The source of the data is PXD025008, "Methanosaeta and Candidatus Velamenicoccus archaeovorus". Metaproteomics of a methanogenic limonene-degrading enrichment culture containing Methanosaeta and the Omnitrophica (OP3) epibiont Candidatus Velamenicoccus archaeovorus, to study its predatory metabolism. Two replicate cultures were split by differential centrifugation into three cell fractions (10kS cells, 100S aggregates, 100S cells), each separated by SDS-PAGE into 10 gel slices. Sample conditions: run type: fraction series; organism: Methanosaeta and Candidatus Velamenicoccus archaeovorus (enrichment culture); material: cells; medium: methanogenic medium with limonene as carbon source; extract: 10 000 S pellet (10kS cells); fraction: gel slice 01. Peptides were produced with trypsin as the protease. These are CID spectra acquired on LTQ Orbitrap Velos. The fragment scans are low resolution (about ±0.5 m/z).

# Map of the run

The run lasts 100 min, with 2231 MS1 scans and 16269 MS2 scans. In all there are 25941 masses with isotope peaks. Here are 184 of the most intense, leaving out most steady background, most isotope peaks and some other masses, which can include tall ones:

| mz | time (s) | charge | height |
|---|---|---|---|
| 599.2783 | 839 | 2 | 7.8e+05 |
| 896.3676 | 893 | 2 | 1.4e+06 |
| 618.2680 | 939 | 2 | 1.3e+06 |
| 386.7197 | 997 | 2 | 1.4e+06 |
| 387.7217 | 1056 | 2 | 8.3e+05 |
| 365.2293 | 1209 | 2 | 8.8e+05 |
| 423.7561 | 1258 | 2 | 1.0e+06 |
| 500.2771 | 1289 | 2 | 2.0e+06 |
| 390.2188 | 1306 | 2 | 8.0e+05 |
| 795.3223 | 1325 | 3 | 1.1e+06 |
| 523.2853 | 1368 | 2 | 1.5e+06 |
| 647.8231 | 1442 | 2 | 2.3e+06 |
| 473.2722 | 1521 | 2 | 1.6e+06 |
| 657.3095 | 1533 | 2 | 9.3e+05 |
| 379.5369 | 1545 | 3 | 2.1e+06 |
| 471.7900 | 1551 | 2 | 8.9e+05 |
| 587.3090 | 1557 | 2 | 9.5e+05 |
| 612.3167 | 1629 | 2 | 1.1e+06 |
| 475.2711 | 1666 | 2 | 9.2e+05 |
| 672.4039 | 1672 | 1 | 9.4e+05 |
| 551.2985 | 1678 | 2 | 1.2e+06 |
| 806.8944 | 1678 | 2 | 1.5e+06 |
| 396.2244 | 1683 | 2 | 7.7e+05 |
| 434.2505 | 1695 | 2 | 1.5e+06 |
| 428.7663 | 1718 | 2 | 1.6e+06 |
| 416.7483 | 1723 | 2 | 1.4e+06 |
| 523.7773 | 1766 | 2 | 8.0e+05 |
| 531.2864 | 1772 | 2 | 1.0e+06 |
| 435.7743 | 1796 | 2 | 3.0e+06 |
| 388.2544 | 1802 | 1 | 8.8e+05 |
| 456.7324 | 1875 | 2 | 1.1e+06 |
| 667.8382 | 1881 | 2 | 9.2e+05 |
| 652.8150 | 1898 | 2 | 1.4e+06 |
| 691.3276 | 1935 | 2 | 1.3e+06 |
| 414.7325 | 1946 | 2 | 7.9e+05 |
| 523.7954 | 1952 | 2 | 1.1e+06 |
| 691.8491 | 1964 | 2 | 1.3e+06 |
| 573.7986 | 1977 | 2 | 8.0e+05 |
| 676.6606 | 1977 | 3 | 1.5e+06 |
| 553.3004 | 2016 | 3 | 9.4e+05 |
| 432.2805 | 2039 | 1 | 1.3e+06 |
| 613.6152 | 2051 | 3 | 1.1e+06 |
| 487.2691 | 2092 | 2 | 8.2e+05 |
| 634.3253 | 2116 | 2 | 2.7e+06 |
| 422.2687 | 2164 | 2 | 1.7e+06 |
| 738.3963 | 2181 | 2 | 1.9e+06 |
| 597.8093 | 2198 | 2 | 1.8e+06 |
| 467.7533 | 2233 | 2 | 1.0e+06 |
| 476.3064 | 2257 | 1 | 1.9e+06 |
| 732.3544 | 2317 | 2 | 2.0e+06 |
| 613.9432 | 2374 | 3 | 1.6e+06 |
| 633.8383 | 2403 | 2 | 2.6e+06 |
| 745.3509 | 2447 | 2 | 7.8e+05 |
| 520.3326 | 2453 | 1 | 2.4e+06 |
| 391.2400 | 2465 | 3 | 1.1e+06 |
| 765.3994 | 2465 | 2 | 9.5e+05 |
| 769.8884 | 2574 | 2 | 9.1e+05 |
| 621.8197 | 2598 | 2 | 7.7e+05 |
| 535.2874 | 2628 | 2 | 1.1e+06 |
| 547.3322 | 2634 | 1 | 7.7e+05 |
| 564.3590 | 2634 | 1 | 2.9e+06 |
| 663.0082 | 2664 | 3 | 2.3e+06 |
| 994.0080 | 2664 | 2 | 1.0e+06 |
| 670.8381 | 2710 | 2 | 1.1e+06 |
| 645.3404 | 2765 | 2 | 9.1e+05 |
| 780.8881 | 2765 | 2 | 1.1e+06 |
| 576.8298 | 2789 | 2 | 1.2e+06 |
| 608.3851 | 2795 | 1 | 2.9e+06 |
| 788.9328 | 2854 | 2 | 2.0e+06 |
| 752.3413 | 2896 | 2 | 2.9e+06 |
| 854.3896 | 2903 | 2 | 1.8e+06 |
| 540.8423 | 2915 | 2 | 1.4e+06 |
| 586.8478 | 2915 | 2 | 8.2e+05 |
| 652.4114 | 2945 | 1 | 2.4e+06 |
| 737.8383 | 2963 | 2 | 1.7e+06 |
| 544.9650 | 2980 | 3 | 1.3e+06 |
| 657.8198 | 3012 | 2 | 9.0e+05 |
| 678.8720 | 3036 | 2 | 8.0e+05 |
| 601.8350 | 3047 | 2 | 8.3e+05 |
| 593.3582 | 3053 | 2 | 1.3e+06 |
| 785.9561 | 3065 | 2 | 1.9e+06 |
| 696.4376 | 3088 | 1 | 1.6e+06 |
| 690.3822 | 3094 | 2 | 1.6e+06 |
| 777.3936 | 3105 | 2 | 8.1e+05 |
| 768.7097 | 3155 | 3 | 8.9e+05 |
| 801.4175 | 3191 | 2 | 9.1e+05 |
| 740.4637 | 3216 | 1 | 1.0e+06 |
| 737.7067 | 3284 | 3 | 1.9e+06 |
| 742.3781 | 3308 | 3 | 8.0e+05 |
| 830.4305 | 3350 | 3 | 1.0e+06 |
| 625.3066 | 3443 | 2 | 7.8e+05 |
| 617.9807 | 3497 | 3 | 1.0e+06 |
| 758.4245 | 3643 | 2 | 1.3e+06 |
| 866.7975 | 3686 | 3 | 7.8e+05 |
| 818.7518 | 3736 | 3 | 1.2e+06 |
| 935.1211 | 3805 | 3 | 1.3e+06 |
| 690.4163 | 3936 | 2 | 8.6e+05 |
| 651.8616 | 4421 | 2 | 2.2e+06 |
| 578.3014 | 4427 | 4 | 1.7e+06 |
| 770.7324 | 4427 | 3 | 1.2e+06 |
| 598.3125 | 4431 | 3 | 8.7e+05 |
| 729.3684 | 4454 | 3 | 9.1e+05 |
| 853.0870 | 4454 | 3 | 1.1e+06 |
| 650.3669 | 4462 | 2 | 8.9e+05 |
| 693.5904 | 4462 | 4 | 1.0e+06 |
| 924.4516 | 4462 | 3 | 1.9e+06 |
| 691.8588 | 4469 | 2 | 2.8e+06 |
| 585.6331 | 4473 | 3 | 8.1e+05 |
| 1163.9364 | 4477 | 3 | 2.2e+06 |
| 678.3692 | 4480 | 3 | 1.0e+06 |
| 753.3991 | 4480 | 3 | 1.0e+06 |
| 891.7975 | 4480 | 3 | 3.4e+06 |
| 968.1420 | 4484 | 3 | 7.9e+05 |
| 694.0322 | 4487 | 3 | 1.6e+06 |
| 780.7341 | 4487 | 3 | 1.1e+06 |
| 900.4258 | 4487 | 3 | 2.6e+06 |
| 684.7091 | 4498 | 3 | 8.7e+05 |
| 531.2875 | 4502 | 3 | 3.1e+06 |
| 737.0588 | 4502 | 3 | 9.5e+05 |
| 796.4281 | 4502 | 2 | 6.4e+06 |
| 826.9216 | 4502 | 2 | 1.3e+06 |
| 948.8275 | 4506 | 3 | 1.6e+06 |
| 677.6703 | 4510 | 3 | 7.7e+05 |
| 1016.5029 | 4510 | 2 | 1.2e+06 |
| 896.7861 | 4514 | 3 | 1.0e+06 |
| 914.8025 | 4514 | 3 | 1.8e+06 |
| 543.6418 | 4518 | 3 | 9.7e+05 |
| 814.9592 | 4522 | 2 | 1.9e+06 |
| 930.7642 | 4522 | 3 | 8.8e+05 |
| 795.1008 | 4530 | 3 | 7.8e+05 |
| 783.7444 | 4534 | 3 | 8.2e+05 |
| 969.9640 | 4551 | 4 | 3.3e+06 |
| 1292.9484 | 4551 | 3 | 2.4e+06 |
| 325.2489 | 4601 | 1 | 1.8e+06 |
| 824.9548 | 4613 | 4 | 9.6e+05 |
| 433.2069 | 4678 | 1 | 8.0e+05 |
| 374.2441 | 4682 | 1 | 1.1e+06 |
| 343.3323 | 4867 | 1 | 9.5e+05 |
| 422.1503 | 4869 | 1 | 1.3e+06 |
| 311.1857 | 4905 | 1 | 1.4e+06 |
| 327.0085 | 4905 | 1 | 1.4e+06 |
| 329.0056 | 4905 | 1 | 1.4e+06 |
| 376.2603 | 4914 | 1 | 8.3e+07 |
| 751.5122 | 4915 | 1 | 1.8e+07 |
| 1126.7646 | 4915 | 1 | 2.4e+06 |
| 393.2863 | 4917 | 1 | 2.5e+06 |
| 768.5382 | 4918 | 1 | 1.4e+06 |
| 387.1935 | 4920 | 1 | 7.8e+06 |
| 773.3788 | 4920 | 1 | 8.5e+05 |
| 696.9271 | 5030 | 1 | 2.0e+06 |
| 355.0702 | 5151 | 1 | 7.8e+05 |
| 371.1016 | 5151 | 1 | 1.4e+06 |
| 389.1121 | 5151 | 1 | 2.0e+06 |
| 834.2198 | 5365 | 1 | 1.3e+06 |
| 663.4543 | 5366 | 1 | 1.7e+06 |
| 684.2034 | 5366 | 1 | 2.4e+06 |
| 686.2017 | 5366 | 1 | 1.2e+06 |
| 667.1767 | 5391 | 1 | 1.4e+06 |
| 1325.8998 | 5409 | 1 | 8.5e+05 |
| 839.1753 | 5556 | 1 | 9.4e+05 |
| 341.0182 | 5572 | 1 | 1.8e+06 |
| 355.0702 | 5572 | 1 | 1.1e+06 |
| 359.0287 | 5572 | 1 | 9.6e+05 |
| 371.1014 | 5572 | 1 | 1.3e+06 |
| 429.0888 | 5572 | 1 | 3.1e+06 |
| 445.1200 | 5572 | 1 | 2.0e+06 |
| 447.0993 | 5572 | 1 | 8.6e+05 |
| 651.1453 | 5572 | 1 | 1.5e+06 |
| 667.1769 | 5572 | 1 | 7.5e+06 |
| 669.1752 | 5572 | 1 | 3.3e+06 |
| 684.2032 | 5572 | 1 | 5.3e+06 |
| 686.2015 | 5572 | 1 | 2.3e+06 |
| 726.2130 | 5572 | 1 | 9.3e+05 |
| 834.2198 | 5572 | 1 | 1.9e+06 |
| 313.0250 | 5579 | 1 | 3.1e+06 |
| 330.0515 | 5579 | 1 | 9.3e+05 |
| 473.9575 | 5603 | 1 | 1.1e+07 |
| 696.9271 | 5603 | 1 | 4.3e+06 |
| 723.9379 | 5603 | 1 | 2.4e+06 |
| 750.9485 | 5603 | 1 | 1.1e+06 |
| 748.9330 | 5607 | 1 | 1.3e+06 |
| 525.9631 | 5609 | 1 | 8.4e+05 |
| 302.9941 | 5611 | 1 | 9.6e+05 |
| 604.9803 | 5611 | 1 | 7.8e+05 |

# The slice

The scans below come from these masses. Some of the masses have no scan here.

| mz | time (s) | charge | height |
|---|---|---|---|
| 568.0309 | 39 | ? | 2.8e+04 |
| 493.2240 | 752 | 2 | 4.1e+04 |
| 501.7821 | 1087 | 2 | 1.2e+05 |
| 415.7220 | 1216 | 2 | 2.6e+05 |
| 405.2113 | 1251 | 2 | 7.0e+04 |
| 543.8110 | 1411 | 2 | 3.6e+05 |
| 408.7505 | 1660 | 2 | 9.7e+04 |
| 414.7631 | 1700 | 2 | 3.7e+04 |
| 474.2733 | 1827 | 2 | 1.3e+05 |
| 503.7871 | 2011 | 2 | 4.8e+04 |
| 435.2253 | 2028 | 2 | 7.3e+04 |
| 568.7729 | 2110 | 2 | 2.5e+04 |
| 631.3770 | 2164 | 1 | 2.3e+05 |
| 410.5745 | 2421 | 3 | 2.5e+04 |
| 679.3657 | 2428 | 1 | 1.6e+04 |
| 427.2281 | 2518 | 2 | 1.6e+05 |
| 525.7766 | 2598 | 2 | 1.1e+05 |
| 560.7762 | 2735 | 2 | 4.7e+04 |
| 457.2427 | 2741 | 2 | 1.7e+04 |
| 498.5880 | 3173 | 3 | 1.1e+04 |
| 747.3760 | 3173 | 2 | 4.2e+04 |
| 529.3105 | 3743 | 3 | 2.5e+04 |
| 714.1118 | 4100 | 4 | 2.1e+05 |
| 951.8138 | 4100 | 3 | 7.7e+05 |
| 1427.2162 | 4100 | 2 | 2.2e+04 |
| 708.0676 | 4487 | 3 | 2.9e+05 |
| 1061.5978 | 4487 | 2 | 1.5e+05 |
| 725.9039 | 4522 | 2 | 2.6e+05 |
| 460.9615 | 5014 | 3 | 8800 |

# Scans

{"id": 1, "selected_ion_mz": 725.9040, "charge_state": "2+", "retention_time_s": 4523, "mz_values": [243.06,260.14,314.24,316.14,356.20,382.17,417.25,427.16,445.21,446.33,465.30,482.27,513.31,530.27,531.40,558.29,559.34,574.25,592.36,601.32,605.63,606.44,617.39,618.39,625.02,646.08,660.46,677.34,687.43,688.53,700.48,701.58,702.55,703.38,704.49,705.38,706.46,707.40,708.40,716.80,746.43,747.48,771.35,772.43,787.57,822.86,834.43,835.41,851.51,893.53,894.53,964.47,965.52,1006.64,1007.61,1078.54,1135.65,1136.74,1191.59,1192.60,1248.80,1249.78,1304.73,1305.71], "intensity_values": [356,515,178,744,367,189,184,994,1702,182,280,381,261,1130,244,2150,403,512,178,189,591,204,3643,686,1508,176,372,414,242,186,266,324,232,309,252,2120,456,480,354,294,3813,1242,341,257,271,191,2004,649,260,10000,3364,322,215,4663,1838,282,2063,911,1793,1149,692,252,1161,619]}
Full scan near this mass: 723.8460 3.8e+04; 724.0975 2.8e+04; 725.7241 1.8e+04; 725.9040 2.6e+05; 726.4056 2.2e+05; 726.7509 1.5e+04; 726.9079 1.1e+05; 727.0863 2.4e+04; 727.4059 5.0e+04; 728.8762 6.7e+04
Top hit: MALELFEPFIIK
Certainty: near certain, 99%
Ions assigned: 893.53 is y7, 1006.64 is y8, 746.43 is y6, 617.39 is y5, 894.53 is y7 isotope, 558.29 is b5, 705.38 is b6, 1135.65 is y9, 834.43 is b7, 1007.61 is y8 isotope, 1191.59 is b10, 445.21 is b4, 625.02 is y10²⁺, 747.48 is y6 isotope, 1304.73 is b11, 1192.60 is b10 isotope, 530.27 is a5, 427.16 is b4-H2O, 1136.74 is y9 isotope, 316.14 is b3, 1248.80 is y10, 618.39 is y5 isotope, 835.41 is b7 isotope, 1305.71 is b11 isotope, 260.14 is y2, 706.46 is b6 isotope, 677.34 is a6, 559.34 is b5 isotope, 660.46 is y11²⁺, 356.20 is y3-NH3, 1078.54 is b9, 1249.78 is y10 isotope, 687.43 is b6-H2O, 417.25 is a4, 446.33 is b4 isotope

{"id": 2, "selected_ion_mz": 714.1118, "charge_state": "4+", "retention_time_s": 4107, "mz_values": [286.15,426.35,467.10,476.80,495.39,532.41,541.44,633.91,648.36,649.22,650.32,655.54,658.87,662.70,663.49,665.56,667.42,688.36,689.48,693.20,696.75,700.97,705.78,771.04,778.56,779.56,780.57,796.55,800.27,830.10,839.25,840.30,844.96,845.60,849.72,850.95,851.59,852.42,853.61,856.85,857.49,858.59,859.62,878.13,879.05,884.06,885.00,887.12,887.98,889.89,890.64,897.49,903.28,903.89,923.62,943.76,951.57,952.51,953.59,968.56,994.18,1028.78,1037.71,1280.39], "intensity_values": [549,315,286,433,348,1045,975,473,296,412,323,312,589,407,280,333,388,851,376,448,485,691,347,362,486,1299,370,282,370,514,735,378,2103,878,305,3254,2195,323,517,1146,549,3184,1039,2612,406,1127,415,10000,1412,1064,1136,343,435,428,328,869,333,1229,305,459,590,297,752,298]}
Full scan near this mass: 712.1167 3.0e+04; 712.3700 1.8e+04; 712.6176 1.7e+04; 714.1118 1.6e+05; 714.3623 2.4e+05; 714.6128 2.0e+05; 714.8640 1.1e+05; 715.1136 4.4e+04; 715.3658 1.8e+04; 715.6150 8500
Top hit: SVVPGQVISTLGGTFTNNETYDQQGLK
Certainty: near certain, 99%
Ions assigned: 887.12 is y16²⁺ or b18²⁺, 858.59 is y15²⁺, 878.13 is b18-H2O²⁺ or y16-H2O²⁺, 851.59 is y7, 779.56 is y13²⁺, 952.51 is y8, 541.44 is y9²⁺ or b11²⁺, 943.76 is y17²⁺, 688.36 is y6, 1037.71 is y19²⁺, 994.18 is y18²⁺, 286.15 is b3, 968.56 is b10, 667.42 is b7, 689.48 is y6 isotope, 852.42 is y7 isotope, 953.59 is y8 isotope

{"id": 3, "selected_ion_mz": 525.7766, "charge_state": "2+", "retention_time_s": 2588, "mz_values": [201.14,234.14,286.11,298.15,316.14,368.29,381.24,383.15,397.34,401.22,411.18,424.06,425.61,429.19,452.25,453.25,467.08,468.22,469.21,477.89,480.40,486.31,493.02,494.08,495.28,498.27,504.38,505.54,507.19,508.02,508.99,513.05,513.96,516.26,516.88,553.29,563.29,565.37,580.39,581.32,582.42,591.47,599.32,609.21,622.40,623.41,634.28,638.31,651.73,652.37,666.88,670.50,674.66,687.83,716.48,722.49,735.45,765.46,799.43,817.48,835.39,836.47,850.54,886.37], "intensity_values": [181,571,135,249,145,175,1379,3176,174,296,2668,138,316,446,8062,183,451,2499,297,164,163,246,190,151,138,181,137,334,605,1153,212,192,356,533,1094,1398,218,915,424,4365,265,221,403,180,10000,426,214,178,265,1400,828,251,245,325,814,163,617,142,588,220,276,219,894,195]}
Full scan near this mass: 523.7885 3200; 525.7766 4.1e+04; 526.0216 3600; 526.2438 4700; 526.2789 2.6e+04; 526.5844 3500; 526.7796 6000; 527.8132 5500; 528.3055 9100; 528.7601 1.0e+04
Top hit: EADIGIAFSK
Certainty: near certain, 99%
Ions assigned: 622.40 is y6, 452.25 is y4, 581.32 is b6-H2O, 411.18 is b4-H2O, 468.22 is b5-H2O, 652.37 is b7-H2O, 381.24 is y3, 516.88 is precursor-H2O²⁺, 565.37 is y5, 850.54 is y8, 735.45 is y7, 799.43 is b8-H2O, 234.14 is y2, 429.19 is b4, 623.41 is y6 isotope, 599.32 is b6, 469.21 is b5-H2O isotope, 401.22 is a4, 582.42 is b6-H2O isotope, 670.50 is b7, 298.15 is b3-H2O, 486.31 is b5, 817.48 is b8, 453.25 is y4 isotope

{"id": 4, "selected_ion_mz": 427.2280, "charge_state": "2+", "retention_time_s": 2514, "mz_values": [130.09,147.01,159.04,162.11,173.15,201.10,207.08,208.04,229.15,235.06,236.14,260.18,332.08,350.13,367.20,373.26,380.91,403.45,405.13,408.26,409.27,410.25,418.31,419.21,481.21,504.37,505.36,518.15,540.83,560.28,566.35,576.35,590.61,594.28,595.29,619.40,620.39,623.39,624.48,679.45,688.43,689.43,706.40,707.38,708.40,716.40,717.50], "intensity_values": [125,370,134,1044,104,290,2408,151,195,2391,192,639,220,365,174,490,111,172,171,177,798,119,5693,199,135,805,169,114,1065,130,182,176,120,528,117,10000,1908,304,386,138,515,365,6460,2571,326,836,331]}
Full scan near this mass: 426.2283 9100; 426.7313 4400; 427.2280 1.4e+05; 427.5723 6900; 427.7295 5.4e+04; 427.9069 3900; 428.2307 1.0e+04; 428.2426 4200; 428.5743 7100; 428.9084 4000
Top hit: FSDMLLK
Certainty: near certain, 99%
Ions assigned: 619.40 is y5, 706.40 is y6, 418.31 is precursor-H2O²⁺, 707.38 is b6, 207.08 is a2, 235.06 is b2, 620.39 is y5 isotope, 504.37 is y4, 260.18 is y2, 594.28 is b5, 688.43 is y6-H2O, 373.26 is y3, 147.01 is y1, 350.13 is b3, 708.40 is b6 isotope, 332.08 is b3-H2O, 505.36 is y4 isotope, 595.29 is b5 isotope

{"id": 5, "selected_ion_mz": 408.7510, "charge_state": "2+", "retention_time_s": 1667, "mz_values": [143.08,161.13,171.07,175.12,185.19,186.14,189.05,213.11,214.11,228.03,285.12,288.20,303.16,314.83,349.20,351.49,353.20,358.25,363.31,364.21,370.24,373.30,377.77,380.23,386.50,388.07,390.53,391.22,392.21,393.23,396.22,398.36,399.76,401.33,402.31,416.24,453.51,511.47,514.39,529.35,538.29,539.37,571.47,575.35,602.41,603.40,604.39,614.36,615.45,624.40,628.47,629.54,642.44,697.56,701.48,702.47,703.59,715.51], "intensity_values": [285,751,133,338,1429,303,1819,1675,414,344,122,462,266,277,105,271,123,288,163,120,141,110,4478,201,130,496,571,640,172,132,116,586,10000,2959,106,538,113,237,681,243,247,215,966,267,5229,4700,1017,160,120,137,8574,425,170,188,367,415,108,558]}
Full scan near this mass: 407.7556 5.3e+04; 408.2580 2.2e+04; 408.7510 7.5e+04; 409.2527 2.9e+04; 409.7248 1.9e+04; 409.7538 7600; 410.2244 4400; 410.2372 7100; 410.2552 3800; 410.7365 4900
Top hit: TSGGILLR
Certainty: near certain, 99%
Ions assigned: 399.76 is precursor-H2O²⁺, 628.47 is y6, 401.33 is y3, 189.05 is b2, 571.47 is y5, 161.13 is a2, 514.39 is y4, 715.51 is y7, 416.24 is b5, 288.20 is y2, 629.54 is y6 isotope, 175.12 is y1, 358.25 is y7²⁺, 314.83 is y6²⁺, 303.16 is b4, 529.35 is b6, 402.31 is y3 isotope

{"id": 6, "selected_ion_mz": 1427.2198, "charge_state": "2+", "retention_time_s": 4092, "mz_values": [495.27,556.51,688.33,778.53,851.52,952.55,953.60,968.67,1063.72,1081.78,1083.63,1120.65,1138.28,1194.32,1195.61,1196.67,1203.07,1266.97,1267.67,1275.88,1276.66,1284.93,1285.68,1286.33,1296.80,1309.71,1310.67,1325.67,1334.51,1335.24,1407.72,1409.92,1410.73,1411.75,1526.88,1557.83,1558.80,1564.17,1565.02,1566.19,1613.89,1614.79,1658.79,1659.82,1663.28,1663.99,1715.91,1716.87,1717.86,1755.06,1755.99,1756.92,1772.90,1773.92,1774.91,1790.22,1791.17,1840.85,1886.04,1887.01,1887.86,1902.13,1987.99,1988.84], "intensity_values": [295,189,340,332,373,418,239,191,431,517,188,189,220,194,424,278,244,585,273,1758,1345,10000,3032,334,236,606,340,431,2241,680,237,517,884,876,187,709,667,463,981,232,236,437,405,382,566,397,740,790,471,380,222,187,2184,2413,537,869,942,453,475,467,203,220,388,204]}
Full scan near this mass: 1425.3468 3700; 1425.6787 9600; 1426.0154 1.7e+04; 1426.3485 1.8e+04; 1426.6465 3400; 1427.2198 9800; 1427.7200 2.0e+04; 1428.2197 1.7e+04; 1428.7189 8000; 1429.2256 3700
The same neutral mass as scan 2, in a different charge state and at about the same time. Shared peaks include scan 2's b10, y6, y7 and y8.
Top hit: SVVPGQVISTLGGTFTNNETYDQQGLK
Certainty: near certain, 99%
Ions assigned: 1284.93 is y24²⁺, 1773.92 is y16 isotope, 1334.51 is y25²⁺, 1772.90 is y16, 1275.88 is y24-H2O²⁺, 1410.73 is y12, 1411.75 is y12 isotope, 1716.87 is y15 isotope, 1715.91 is y15, 1557.83 is y13, 1558.80 is y13 isotope, 1309.71 is y11, 1081.78 is b11, 1886.04 is y17, 1887.01 is y17 isotope, 1063.72 is b11-H2O, 1195.61 is y10, 952.55 is y8, 1658.79 is y14, 1659.82 is y14 isotope, 1755.06 is b18-H2O, 851.52 is y7, 688.33 is y6, 1310.67 is y11 isotope, 1196.67 is y10 isotope, 953.60 is y8 isotope, 1296.80 is b14, 1902.13 is b19, 968.67 is b10, 1120.65 is b12-H2O, 556.51 is y5-NH3, 1526.88 is b16-H2O

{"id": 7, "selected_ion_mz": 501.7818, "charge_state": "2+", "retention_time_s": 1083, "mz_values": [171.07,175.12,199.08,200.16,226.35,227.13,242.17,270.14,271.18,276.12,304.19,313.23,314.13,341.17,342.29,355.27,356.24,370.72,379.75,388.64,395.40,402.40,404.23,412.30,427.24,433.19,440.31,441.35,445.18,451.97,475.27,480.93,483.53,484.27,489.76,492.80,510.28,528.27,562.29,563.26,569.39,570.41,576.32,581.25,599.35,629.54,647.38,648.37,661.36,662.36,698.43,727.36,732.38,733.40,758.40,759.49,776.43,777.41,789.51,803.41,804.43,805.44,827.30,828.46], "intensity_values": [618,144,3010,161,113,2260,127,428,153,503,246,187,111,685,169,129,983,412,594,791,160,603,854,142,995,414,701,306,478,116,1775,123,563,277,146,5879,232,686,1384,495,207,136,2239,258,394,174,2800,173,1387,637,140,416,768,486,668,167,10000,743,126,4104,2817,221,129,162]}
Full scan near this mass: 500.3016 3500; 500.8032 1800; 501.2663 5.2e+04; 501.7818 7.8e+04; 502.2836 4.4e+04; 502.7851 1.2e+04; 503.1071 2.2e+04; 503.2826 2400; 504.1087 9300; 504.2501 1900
Top hit: LIEATAQTR
Certainty: near certain, 99%
Ions assigned: 776.43 is y7, 492.80 is precursor-H2O²⁺, 199.08 is a2, 647.38 is y6, 227.13 is b2, 576.32 is y5, 475.27 is y4, 427.24 is b4, 356.24 is b3, 404.23 is y3, 777.41 is y7 isotope, 528.27 is b5, 758.40 is y7-H2O, 276.12 is y2, 727.36 is b7, 599.35 is b6, 581.25 is b6-H2O, 510.28 is b5-H2O, 648.37 is y6 isotope, 759.49 is y7-H2O isotope

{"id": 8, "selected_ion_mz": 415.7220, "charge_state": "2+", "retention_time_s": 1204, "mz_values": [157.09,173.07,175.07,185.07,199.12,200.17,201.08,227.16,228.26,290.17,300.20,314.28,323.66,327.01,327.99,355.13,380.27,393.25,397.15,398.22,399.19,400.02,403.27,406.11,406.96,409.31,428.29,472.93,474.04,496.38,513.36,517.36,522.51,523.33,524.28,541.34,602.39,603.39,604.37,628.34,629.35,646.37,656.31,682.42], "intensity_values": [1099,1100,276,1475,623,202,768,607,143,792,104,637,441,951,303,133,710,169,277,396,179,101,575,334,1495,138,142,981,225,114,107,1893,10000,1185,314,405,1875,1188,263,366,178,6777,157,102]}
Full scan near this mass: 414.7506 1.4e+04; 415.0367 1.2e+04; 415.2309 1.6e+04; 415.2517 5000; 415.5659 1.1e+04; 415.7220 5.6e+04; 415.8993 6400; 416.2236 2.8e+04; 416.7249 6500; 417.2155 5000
Top hit: ALENIDR
Certainty: near certain, 99%
Ions assigned: 646.37 is y5, 517.36 is y4, 406.96 is precursor-H2O²⁺, 185.07 is b2, 157.09 is a2 or y1-H2O, 290.17 is y2, 380.27 is y6²⁺, 314.28 is b3, 403.27 is y3, 323.66 is y5²⁺, 541.34 is b5, 175.07 is y1, 428.29 is b4

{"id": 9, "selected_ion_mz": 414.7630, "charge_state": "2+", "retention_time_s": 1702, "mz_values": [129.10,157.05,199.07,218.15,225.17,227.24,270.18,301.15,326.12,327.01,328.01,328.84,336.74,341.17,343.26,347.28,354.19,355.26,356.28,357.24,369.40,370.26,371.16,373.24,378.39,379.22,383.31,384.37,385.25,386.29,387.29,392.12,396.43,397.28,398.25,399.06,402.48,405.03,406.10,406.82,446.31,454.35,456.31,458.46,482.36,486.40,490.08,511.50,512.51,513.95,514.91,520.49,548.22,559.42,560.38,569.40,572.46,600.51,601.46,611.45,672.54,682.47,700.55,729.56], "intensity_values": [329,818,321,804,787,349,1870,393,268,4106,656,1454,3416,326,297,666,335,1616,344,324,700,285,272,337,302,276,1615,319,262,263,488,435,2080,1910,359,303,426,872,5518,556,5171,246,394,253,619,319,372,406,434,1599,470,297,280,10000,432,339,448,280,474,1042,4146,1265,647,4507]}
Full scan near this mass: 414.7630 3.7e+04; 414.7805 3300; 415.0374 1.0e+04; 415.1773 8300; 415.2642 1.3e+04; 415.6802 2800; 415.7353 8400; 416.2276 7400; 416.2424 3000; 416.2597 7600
Top hit: VGIIVEAK
Certainty: near certain, 99%
Ions assigned: 559.42 is y5, 406.10 is precursor-H2O²⁺, 446.31 is y4, 729.56 is y7, 672.54 is y6, 336.74 is y6²⁺, 270.18 is b3, 383.31 is b4, 682.47 is b7, 611.45 is b6, 157.05 is b2, 218.15 is y2, 347.28 is y3, 482.36 is b5, 560.38 is y5 isotope, 384.37 is b4 isotope, 454.35 is a5

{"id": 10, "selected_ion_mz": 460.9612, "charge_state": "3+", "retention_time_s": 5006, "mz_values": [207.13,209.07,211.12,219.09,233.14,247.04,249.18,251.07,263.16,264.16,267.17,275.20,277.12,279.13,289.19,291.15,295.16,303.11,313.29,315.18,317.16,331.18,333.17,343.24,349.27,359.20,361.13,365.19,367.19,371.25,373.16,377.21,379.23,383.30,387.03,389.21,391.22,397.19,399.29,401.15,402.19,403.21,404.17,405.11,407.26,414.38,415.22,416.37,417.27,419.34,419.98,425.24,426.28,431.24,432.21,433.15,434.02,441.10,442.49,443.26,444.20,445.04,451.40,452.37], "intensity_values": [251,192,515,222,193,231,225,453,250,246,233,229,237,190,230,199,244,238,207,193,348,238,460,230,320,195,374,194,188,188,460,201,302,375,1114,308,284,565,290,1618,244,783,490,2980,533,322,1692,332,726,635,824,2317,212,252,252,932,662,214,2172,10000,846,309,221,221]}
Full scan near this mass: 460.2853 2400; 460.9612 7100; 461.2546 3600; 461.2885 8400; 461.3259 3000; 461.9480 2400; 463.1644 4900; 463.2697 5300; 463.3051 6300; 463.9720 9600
Top hit: no confident match

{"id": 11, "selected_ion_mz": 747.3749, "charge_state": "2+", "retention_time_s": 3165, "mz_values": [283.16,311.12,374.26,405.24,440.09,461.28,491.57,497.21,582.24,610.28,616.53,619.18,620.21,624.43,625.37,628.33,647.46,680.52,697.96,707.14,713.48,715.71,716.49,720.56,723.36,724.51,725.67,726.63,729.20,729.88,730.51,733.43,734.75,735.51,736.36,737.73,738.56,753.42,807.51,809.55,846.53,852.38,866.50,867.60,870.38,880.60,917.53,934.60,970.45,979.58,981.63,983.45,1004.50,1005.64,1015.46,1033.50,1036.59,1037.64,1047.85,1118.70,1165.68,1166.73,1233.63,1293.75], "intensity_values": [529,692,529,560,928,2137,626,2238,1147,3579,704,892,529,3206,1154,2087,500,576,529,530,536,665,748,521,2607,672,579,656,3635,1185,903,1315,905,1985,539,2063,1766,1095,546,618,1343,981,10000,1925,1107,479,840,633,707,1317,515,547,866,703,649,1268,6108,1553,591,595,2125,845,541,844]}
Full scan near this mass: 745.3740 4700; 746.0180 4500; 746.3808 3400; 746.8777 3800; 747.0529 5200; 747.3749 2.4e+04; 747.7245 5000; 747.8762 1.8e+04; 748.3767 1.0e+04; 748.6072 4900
Top hit: EAGAEGIIEYSLNK
Certainty: near certain, 99%
Ions assigned: 866.50 is y7, 1036.59 is y9, 610.28 is b7-H2O, 624.43 is y5, 723.36 is b8-H2O, 497.21 is b6-H2O, 461.28 is y4, 1165.68 is y10, 628.33 is b7, 867.60 is y7 isotope, 1037.64 is y9 isotope, 979.58 is y8, 1033.50 is b10, 625.37 is y5 isotope, 870.38 is b9, 753.42 is y6, 852.38 is b9-H2O, 440.09 is b5-H2O, 619.18 is y11²⁺, 1166.73 is y10 isotope, 1293.75 is y12, 311.12 is b4-H2O, 724.51 is b8-H2O isotope, 1015.46 is b10-H2O, 1233.63 is b12, 713.48 is a8, 374.26 is y3, 647.46 is y12²⁺

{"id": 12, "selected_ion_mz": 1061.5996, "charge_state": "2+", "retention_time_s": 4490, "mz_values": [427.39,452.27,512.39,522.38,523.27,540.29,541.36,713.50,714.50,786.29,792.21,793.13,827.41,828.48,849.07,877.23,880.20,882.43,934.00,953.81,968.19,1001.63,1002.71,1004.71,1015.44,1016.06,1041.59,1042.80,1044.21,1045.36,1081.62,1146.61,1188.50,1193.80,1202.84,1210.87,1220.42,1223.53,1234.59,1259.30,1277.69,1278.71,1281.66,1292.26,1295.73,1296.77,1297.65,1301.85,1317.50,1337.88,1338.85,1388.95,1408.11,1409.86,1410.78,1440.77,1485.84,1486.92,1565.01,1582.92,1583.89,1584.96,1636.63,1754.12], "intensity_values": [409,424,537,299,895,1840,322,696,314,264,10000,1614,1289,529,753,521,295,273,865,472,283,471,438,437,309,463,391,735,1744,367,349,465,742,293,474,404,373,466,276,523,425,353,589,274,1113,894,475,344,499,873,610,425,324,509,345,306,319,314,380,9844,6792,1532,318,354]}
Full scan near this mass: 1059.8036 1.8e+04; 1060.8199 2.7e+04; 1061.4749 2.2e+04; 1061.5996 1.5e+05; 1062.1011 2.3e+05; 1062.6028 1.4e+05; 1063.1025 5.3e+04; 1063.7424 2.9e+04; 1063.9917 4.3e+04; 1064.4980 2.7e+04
Top hit: GAQLGLPPSLFTINPQDIIK
Certainty: near certain, 99%
Ions assigned: 792.21 is y14²⁺, 1582.92 is y14, 1583.89 is y14 isotope, 540.29 is b6, 827.41 is y7, 1295.73 is b13, 523.27 is b6-NH3, 1296.77 is b13 isotope, 934.00 is y17²⁺, 713.50 is y6, 512.39 is a6, 828.48 is y7 isotope, 1409.86 is b14, 1277.69 is b13-H2O, 1041.59 is y9, 1081.62 is b11, 1410.78 is b14 isotope, 1301.85 is y11, 541.36 is b6 isotope, 1485.84 is y13, 714.50 is y6 isotope, 1486.92 is y13 isotope, 522.38 is b6-H2O

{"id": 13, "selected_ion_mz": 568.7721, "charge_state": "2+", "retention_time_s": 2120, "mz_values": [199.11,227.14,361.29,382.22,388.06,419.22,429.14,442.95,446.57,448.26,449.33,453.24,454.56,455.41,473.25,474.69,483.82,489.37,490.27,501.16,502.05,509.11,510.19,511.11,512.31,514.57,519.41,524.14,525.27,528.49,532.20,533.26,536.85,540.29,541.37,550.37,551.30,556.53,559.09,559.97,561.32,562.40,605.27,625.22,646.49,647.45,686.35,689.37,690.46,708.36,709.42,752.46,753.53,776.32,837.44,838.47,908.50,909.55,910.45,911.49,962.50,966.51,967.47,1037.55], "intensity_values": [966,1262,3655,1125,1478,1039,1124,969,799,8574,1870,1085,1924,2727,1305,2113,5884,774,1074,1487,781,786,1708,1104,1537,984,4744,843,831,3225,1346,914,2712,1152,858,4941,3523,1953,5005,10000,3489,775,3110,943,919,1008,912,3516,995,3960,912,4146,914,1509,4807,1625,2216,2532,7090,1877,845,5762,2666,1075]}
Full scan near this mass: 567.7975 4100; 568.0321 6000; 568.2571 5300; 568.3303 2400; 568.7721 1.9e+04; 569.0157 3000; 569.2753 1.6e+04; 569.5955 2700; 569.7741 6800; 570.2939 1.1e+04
Top hit: VAEEM(+15.99)ISWR
Certainty: near certain, 99%
Ions assigned: 559.97 is precursor-H2O²⁺, 448.26 is y3, 483.82 is y7²⁺, 966.51 is y7, 837.44 is y6, 519.41 is y8²⁺, 708.36 is y5, 361.29 is y2, 689.37 is b6, 561.32 is y4, 967.47 is y7 isotope, 449.33 is y3 isotope, 838.47 is y6 isotope, 776.32 is b7, 429.14 is b4, 1037.55 is y8, 419.22 is y6²⁺, 690.46 is b6 isotope, 709.42 is y5 isotope, 962.50 is b8, 562.40 is y4 isotope

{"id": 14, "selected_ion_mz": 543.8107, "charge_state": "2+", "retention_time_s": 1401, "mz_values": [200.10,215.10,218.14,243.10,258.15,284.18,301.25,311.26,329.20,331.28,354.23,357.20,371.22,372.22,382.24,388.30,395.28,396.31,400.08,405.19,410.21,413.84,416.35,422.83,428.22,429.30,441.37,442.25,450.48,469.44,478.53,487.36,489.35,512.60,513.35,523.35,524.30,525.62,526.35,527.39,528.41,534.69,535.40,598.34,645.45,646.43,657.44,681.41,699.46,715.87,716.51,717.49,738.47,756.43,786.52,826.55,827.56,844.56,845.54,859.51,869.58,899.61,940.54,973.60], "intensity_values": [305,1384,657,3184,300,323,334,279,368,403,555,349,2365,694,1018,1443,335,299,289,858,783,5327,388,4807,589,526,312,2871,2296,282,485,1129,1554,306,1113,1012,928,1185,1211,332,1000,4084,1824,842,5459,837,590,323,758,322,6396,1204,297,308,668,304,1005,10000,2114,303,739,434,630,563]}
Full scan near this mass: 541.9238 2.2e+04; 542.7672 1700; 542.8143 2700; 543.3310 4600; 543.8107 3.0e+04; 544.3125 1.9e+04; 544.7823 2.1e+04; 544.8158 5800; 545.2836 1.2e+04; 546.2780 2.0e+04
Top hit: IEQAVGTGLAK
Certainty: near certain, 99%
Ions assigned: 844.56 is y9, 716.51 is y8, 645.45 is y7, 413.84 is y9-H2O²⁺, 422.83 is y9²⁺, 534.69 is precursor-H2O²⁺, 243.10 is b2, 442.25 is b4, 371.22 is b3, 845.54 is y9 isotope, 489.35 is y5, 388.30 is y4, 215.10 is a2, 717.49 is y8 isotope, 487.36 is y10²⁺, 513.35 is a5, 523.35 is b5-H2O, 827.56 is y9-NH3, 528.41 is y6-H2O, 598.34 is b6, 646.43 is y7 isotope, 869.58 is b9, 372.22 is b3 isotope, 218.14 is y2, 940.54 is b10, 973.60 is y10, 354.23 is b3-NH3, 331.28 is y3, 681.41 is b7-H2O, 756.43 is b8, 200.10 is y2-H2O, 826.55 is y9-H2O, 738.47 is b8-H2O

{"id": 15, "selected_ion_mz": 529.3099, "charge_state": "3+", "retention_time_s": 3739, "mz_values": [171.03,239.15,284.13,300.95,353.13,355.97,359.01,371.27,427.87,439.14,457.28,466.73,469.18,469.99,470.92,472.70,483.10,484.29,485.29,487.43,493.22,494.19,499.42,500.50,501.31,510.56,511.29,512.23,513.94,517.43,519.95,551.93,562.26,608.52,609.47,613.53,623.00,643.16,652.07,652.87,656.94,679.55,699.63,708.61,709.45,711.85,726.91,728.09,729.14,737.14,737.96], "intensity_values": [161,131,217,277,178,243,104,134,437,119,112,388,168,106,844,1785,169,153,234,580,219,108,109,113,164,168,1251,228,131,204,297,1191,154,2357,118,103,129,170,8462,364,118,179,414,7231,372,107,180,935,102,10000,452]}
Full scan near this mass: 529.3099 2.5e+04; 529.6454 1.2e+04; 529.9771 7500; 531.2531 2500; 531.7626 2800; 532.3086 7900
Top hit: LGLSLESIRLEVEK
Certainty: near certain, 99%
Ions assigned: 737.14 is y13²⁺, 652.07 is y11²⁺, 708.61 is y12²⁺, 608.52 is y10²⁺, 472.70 is y12³⁺, 551.93 is y9²⁺, 728.09 is y13-H2O²⁺, 485.29 is b9²⁺, 284.13 is b3

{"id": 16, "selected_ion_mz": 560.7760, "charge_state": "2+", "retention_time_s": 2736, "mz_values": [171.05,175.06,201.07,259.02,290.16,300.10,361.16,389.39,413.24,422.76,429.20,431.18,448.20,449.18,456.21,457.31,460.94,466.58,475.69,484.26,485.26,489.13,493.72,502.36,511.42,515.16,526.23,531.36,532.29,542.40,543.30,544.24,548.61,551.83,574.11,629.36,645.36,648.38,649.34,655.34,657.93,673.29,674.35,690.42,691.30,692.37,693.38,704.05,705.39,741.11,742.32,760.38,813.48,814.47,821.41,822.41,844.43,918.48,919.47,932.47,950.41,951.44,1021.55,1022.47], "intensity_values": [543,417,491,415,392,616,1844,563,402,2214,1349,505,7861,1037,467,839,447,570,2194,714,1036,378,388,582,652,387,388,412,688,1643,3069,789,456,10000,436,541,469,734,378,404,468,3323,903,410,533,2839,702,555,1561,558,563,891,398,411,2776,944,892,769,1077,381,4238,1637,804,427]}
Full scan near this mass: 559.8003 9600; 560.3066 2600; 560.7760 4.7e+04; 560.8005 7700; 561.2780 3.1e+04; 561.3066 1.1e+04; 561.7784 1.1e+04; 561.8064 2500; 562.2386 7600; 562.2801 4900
Against scan 13, this peptide measures about 15.99 Da lighter. Shared peaks include that scan's b4, y2 and y3. Moved by the same mass: scan 13's b6 to 673.29, b7 to 760.38, y5 to 692.37, y6 to 821.41, y7 to 950.41.
Top hit: VAEEMISWR
Certainty: near certain, 99%
Ions assigned: 551.83 is precursor-H2O²⁺, 448.20 is y3, 950.41 is y7, 673.29 is b6, 692.37 is y5, 821.41 is y6, 475.69 is y7²⁺, 361.16 is y2, 951.44 is y7 isotope, 429.20 is b4, 449.18 is y3 isotope, 822.41 is y6 isotope, 760.38 is b7, 1021.55 is y8, 918.48 is a8, 693.38 is y5 isotope, 300.10 is b3, 742.32 is b7-H2O, 171.05 is b2, 431.18 is y3-NH3, 645.36 is a6, 1022.47 is y8 isotope, 175.06 is y1, 655.34 is b6-H2O, 932.47 is y7-H2O

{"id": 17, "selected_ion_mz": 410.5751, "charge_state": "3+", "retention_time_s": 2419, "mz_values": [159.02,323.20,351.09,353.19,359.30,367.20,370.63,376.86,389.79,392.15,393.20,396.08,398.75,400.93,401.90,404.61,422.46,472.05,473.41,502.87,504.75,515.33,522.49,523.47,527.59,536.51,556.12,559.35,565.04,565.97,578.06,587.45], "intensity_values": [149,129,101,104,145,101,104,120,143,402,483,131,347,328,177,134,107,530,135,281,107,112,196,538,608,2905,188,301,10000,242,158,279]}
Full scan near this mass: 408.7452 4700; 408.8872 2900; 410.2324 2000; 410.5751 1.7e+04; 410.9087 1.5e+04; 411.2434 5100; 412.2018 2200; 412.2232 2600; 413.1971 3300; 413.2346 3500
Top hit: TGENLKDILVK
Certainty: near certain, 99%
Ions assigned: 565.04 is y10²⁺, 536.51 is y9²⁺, 587.45 is y5

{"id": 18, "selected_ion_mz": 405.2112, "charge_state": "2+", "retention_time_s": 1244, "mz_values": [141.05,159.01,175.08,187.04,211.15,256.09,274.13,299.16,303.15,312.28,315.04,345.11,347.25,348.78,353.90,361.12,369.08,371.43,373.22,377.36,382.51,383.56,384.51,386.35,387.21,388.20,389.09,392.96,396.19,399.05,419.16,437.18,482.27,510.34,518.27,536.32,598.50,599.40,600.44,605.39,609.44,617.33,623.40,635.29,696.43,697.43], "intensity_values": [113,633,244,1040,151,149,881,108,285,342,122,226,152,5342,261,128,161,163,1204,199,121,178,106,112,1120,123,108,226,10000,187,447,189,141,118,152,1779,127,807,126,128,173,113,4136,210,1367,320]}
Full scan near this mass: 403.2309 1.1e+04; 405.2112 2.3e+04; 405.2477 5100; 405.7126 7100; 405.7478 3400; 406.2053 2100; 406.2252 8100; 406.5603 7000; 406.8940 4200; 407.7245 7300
Top hit: DASYVVR
Certainty: near certain, 99%
Ions assigned: 396.19 is precursor-H2O²⁺, 623.40 is y5, 536.32 is y4, 373.22 is y3, 187.04 is b2, 274.13 is b3 or y2, 159.01 is a2, 419.16 is b4-H2O, 312.28 is y5²⁺, 303.15 is y5-H2O²⁺, 175.08 is y1, 635.29 is b6

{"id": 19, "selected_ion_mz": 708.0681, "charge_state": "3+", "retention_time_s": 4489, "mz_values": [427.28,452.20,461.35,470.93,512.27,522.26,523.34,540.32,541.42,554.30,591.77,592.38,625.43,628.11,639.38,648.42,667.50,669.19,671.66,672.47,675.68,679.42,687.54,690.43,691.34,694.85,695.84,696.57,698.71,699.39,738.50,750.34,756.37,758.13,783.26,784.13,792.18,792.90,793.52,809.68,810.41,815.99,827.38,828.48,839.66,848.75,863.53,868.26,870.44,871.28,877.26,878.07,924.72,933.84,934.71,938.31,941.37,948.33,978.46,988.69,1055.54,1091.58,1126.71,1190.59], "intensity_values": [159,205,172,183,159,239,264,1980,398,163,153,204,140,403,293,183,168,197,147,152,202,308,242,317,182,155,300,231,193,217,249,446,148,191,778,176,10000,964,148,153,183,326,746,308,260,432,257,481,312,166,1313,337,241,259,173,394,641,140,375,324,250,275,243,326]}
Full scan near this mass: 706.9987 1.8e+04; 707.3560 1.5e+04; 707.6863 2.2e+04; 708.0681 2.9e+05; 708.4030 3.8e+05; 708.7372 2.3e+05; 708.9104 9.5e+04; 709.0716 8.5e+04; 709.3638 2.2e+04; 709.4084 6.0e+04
The same neutral mass as scan 12, in a different charge state and at about the same time. The peaks in common include scan 12's b6, y7, y14²⁺ and y17²⁺.
Top hit: GAQLGLPPSLFTINPQDIIK
Certainty: very likely, 90%
Ions assigned: 792.18 is y14²⁺, 540.32 is b6, 877.26 is y16²⁺, 827.38 is y7, 848.75 is y15²⁺, 828.48 is y7 isotope, 523.34 is b6-NH3, 933.84 is y17²⁺, 522.26 is b6-H2O

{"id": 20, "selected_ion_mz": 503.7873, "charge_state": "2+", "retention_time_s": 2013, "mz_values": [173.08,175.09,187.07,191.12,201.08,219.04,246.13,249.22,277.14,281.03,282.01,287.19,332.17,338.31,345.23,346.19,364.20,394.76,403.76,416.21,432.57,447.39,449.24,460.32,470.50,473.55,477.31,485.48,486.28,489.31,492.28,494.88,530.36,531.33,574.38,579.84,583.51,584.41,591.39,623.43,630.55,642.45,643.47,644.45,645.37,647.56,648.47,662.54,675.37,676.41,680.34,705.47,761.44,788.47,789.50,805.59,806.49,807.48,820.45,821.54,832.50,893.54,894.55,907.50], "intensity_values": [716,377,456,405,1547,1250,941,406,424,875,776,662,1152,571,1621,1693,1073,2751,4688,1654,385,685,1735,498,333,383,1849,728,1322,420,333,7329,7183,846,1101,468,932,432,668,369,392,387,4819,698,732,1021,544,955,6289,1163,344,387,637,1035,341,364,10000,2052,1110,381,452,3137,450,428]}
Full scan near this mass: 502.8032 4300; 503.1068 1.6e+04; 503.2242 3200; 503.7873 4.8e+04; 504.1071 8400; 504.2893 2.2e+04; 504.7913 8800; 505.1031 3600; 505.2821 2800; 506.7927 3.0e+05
Top hit: ISYINAVAR
Certainty: near certain, 99%
Ions assigned: 806.49 is y7, 494.88 is precursor-H2O²⁺, 530.36 is y5, 643.47 is y6, 403.76 is y7²⁺, 893.54 is y8, 807.48 is y7 isotope, 477.31 is b4, 346.19 is b3-H2O, 416.21 is y4, 345.23 is y3, 201.08 is b2, 574.38 is b5-NH3, 364.20 is b3, 788.47 is y7-H2O, 246.13 is y2, 531.33 is y5 isotope, 645.37 is b6-NH3, 173.08 is a2, 447.39 is y8²⁺, 591.39 is b5, 761.44 is b7, 832.50 is b8, 894.55 is y8 isotope, 175.09 is y1

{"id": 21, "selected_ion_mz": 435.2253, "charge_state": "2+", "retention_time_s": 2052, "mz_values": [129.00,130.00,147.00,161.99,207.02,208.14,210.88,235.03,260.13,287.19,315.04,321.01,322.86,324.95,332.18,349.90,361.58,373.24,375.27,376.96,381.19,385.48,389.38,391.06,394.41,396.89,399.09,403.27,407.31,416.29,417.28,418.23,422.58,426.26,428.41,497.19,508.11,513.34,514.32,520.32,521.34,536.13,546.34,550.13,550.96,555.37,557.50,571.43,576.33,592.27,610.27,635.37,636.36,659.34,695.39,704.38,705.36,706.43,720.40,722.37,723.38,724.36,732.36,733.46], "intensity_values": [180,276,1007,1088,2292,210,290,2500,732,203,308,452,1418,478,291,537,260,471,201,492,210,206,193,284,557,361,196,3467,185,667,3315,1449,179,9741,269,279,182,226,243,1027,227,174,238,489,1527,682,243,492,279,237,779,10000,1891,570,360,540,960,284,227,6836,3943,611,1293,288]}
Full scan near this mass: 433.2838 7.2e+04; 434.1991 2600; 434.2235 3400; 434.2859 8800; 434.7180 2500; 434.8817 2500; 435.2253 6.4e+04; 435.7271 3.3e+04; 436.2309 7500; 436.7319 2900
Against scan 4, the neutral mass is about 15.99 Da heavier. Shared peaks include that scan's b2, y1, y2 and y3. Shifted by that mass: that scan's b5 to 610.27, y4 to 520.32, y5 to 635.37, y6 to 722.37.
Top hit: FSDM(+15.99)LLK
Certainty: near certain, 99%
Ions assigned: 635.37 is y5, 426.26 is precursor-H2O²⁺, 722.37 is y6, 235.03 is b2, 207.02 is a2, 636.36 is y5 isotope, 520.32 is y4, 147.00 is y1, 705.36 is b6-H2O or y6-NH3, 610.27 is b5, 260.13 is y2, 704.38 is y6-H2O, 373.24 is y3, 695.39 is a6, 332.18 is b3-H2O, 497.19 is b4, 592.27 is b5-H2O, 521.34 is y4 isotope

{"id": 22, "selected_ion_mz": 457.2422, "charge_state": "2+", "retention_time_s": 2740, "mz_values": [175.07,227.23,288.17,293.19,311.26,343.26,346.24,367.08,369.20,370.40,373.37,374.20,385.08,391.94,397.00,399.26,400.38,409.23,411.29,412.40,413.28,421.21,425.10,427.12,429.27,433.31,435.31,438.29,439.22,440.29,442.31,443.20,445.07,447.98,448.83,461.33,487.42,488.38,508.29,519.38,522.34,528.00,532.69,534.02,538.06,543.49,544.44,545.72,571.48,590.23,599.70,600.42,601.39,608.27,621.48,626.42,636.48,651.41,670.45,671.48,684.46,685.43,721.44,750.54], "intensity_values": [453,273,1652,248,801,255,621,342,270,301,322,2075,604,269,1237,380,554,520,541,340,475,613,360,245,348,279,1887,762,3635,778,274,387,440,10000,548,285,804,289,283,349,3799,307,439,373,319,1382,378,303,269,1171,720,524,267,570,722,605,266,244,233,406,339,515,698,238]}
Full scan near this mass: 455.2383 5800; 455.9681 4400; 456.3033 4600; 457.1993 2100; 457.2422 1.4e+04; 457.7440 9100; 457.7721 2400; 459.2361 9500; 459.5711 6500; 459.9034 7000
Top hit: EYVSFLR
Certainty: likely, 70%
Ions assigned: 447.98 is precursor-H2O²⁺, 522.34 is y4, 374.20 is b3-H2O, 435.31 is y3, 288.17 is y2, 311.26 is y5²⁺, 621.48 is y5, 721.44 is b6-H2O, 626.42 is b5, 608.27 is b5-H2O, 175.07 is y1, 461.33 is b4-H2O, 293.19 is b2

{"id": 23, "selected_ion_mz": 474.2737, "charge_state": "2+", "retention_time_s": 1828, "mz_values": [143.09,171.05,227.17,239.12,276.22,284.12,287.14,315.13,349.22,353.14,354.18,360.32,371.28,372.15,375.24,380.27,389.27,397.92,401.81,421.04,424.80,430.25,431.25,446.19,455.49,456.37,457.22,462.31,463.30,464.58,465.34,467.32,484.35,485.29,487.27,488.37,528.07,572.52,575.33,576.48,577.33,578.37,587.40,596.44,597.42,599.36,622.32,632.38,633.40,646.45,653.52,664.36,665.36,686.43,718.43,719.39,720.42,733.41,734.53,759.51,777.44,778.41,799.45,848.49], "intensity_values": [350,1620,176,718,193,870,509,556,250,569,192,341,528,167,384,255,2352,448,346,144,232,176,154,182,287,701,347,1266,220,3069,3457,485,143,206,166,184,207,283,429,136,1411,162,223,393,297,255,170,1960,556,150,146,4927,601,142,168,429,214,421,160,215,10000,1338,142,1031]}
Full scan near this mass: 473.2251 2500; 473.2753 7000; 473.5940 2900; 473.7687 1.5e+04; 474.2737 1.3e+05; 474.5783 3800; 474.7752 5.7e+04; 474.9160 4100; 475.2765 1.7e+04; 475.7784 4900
Top hit: VALSIDTTK
Certainty: near certain, 99%
Ions assigned: 777.44 is y7, 664.36 is y6, 465.34 is precursor-H2O²⁺, 389.27 is y7²⁺, 171.05 is b2, 577.33 is y5, 778.41 is y7 isotope, 848.49 is y8, 284.12 is b3, 456.37 is a5, 665.36 is y6 isotope, 353.14 is b4-H2O, 371.28 is b4, 143.09 is a2, 599.36 is b6, 349.22 is y3, 424.80 is y8²⁺, 759.51 is y7-H2O, 354.18 is b4-H2O isotope, 372.15 is b4 isotope, 578.37 is y5 isotope, 484.35 is b5

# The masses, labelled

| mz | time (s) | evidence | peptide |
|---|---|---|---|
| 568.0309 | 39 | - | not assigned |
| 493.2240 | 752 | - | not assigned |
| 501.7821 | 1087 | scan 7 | LIEATAQTR |
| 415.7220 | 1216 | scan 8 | ALENIDR |
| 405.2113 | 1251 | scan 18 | DASYVVR |
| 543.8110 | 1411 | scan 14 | IEQAVGTGLAK |
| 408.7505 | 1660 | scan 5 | TSGGILLR |
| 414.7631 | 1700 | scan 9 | VGIIVEAK |
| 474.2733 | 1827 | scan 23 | VALSIDTTK |
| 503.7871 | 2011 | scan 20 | ISYINAVAR |
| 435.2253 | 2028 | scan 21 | FSDM(+15.99)LLK |
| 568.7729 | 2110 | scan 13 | VAEEM(+15.99)ISWR |
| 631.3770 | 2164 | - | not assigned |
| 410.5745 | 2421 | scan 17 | TGENLKDILVK |
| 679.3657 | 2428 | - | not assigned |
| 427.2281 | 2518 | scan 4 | FSDMLLK |
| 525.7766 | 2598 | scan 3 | EADIGIAFSK |
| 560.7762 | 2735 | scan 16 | VAEEMISWR |
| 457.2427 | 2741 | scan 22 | EYVSFLR (uncertain) |
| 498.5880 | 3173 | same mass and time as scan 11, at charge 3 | EAGAEGIIEYSLNK |
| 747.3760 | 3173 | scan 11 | EAGAEGIIEYSLNK |
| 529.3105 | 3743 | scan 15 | LGLSLESIRLEVEK |
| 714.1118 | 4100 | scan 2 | SVVPGQVISTLGGTFTNNETYDQQGLK |
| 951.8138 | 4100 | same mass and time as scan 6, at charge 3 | SVVPGQVISTLGGTFTNNETYDQQGLK |
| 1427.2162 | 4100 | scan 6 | SVVPGQVISTLGGTFTNNETYDQQGLK |
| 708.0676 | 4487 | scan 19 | GAQLGLPPSLFTINPQDIIK |
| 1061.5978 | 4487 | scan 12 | GAQLGLPPSLFTINPQDIIK |
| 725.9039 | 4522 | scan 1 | MALELFEPFIIK |
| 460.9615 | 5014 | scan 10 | not assigned |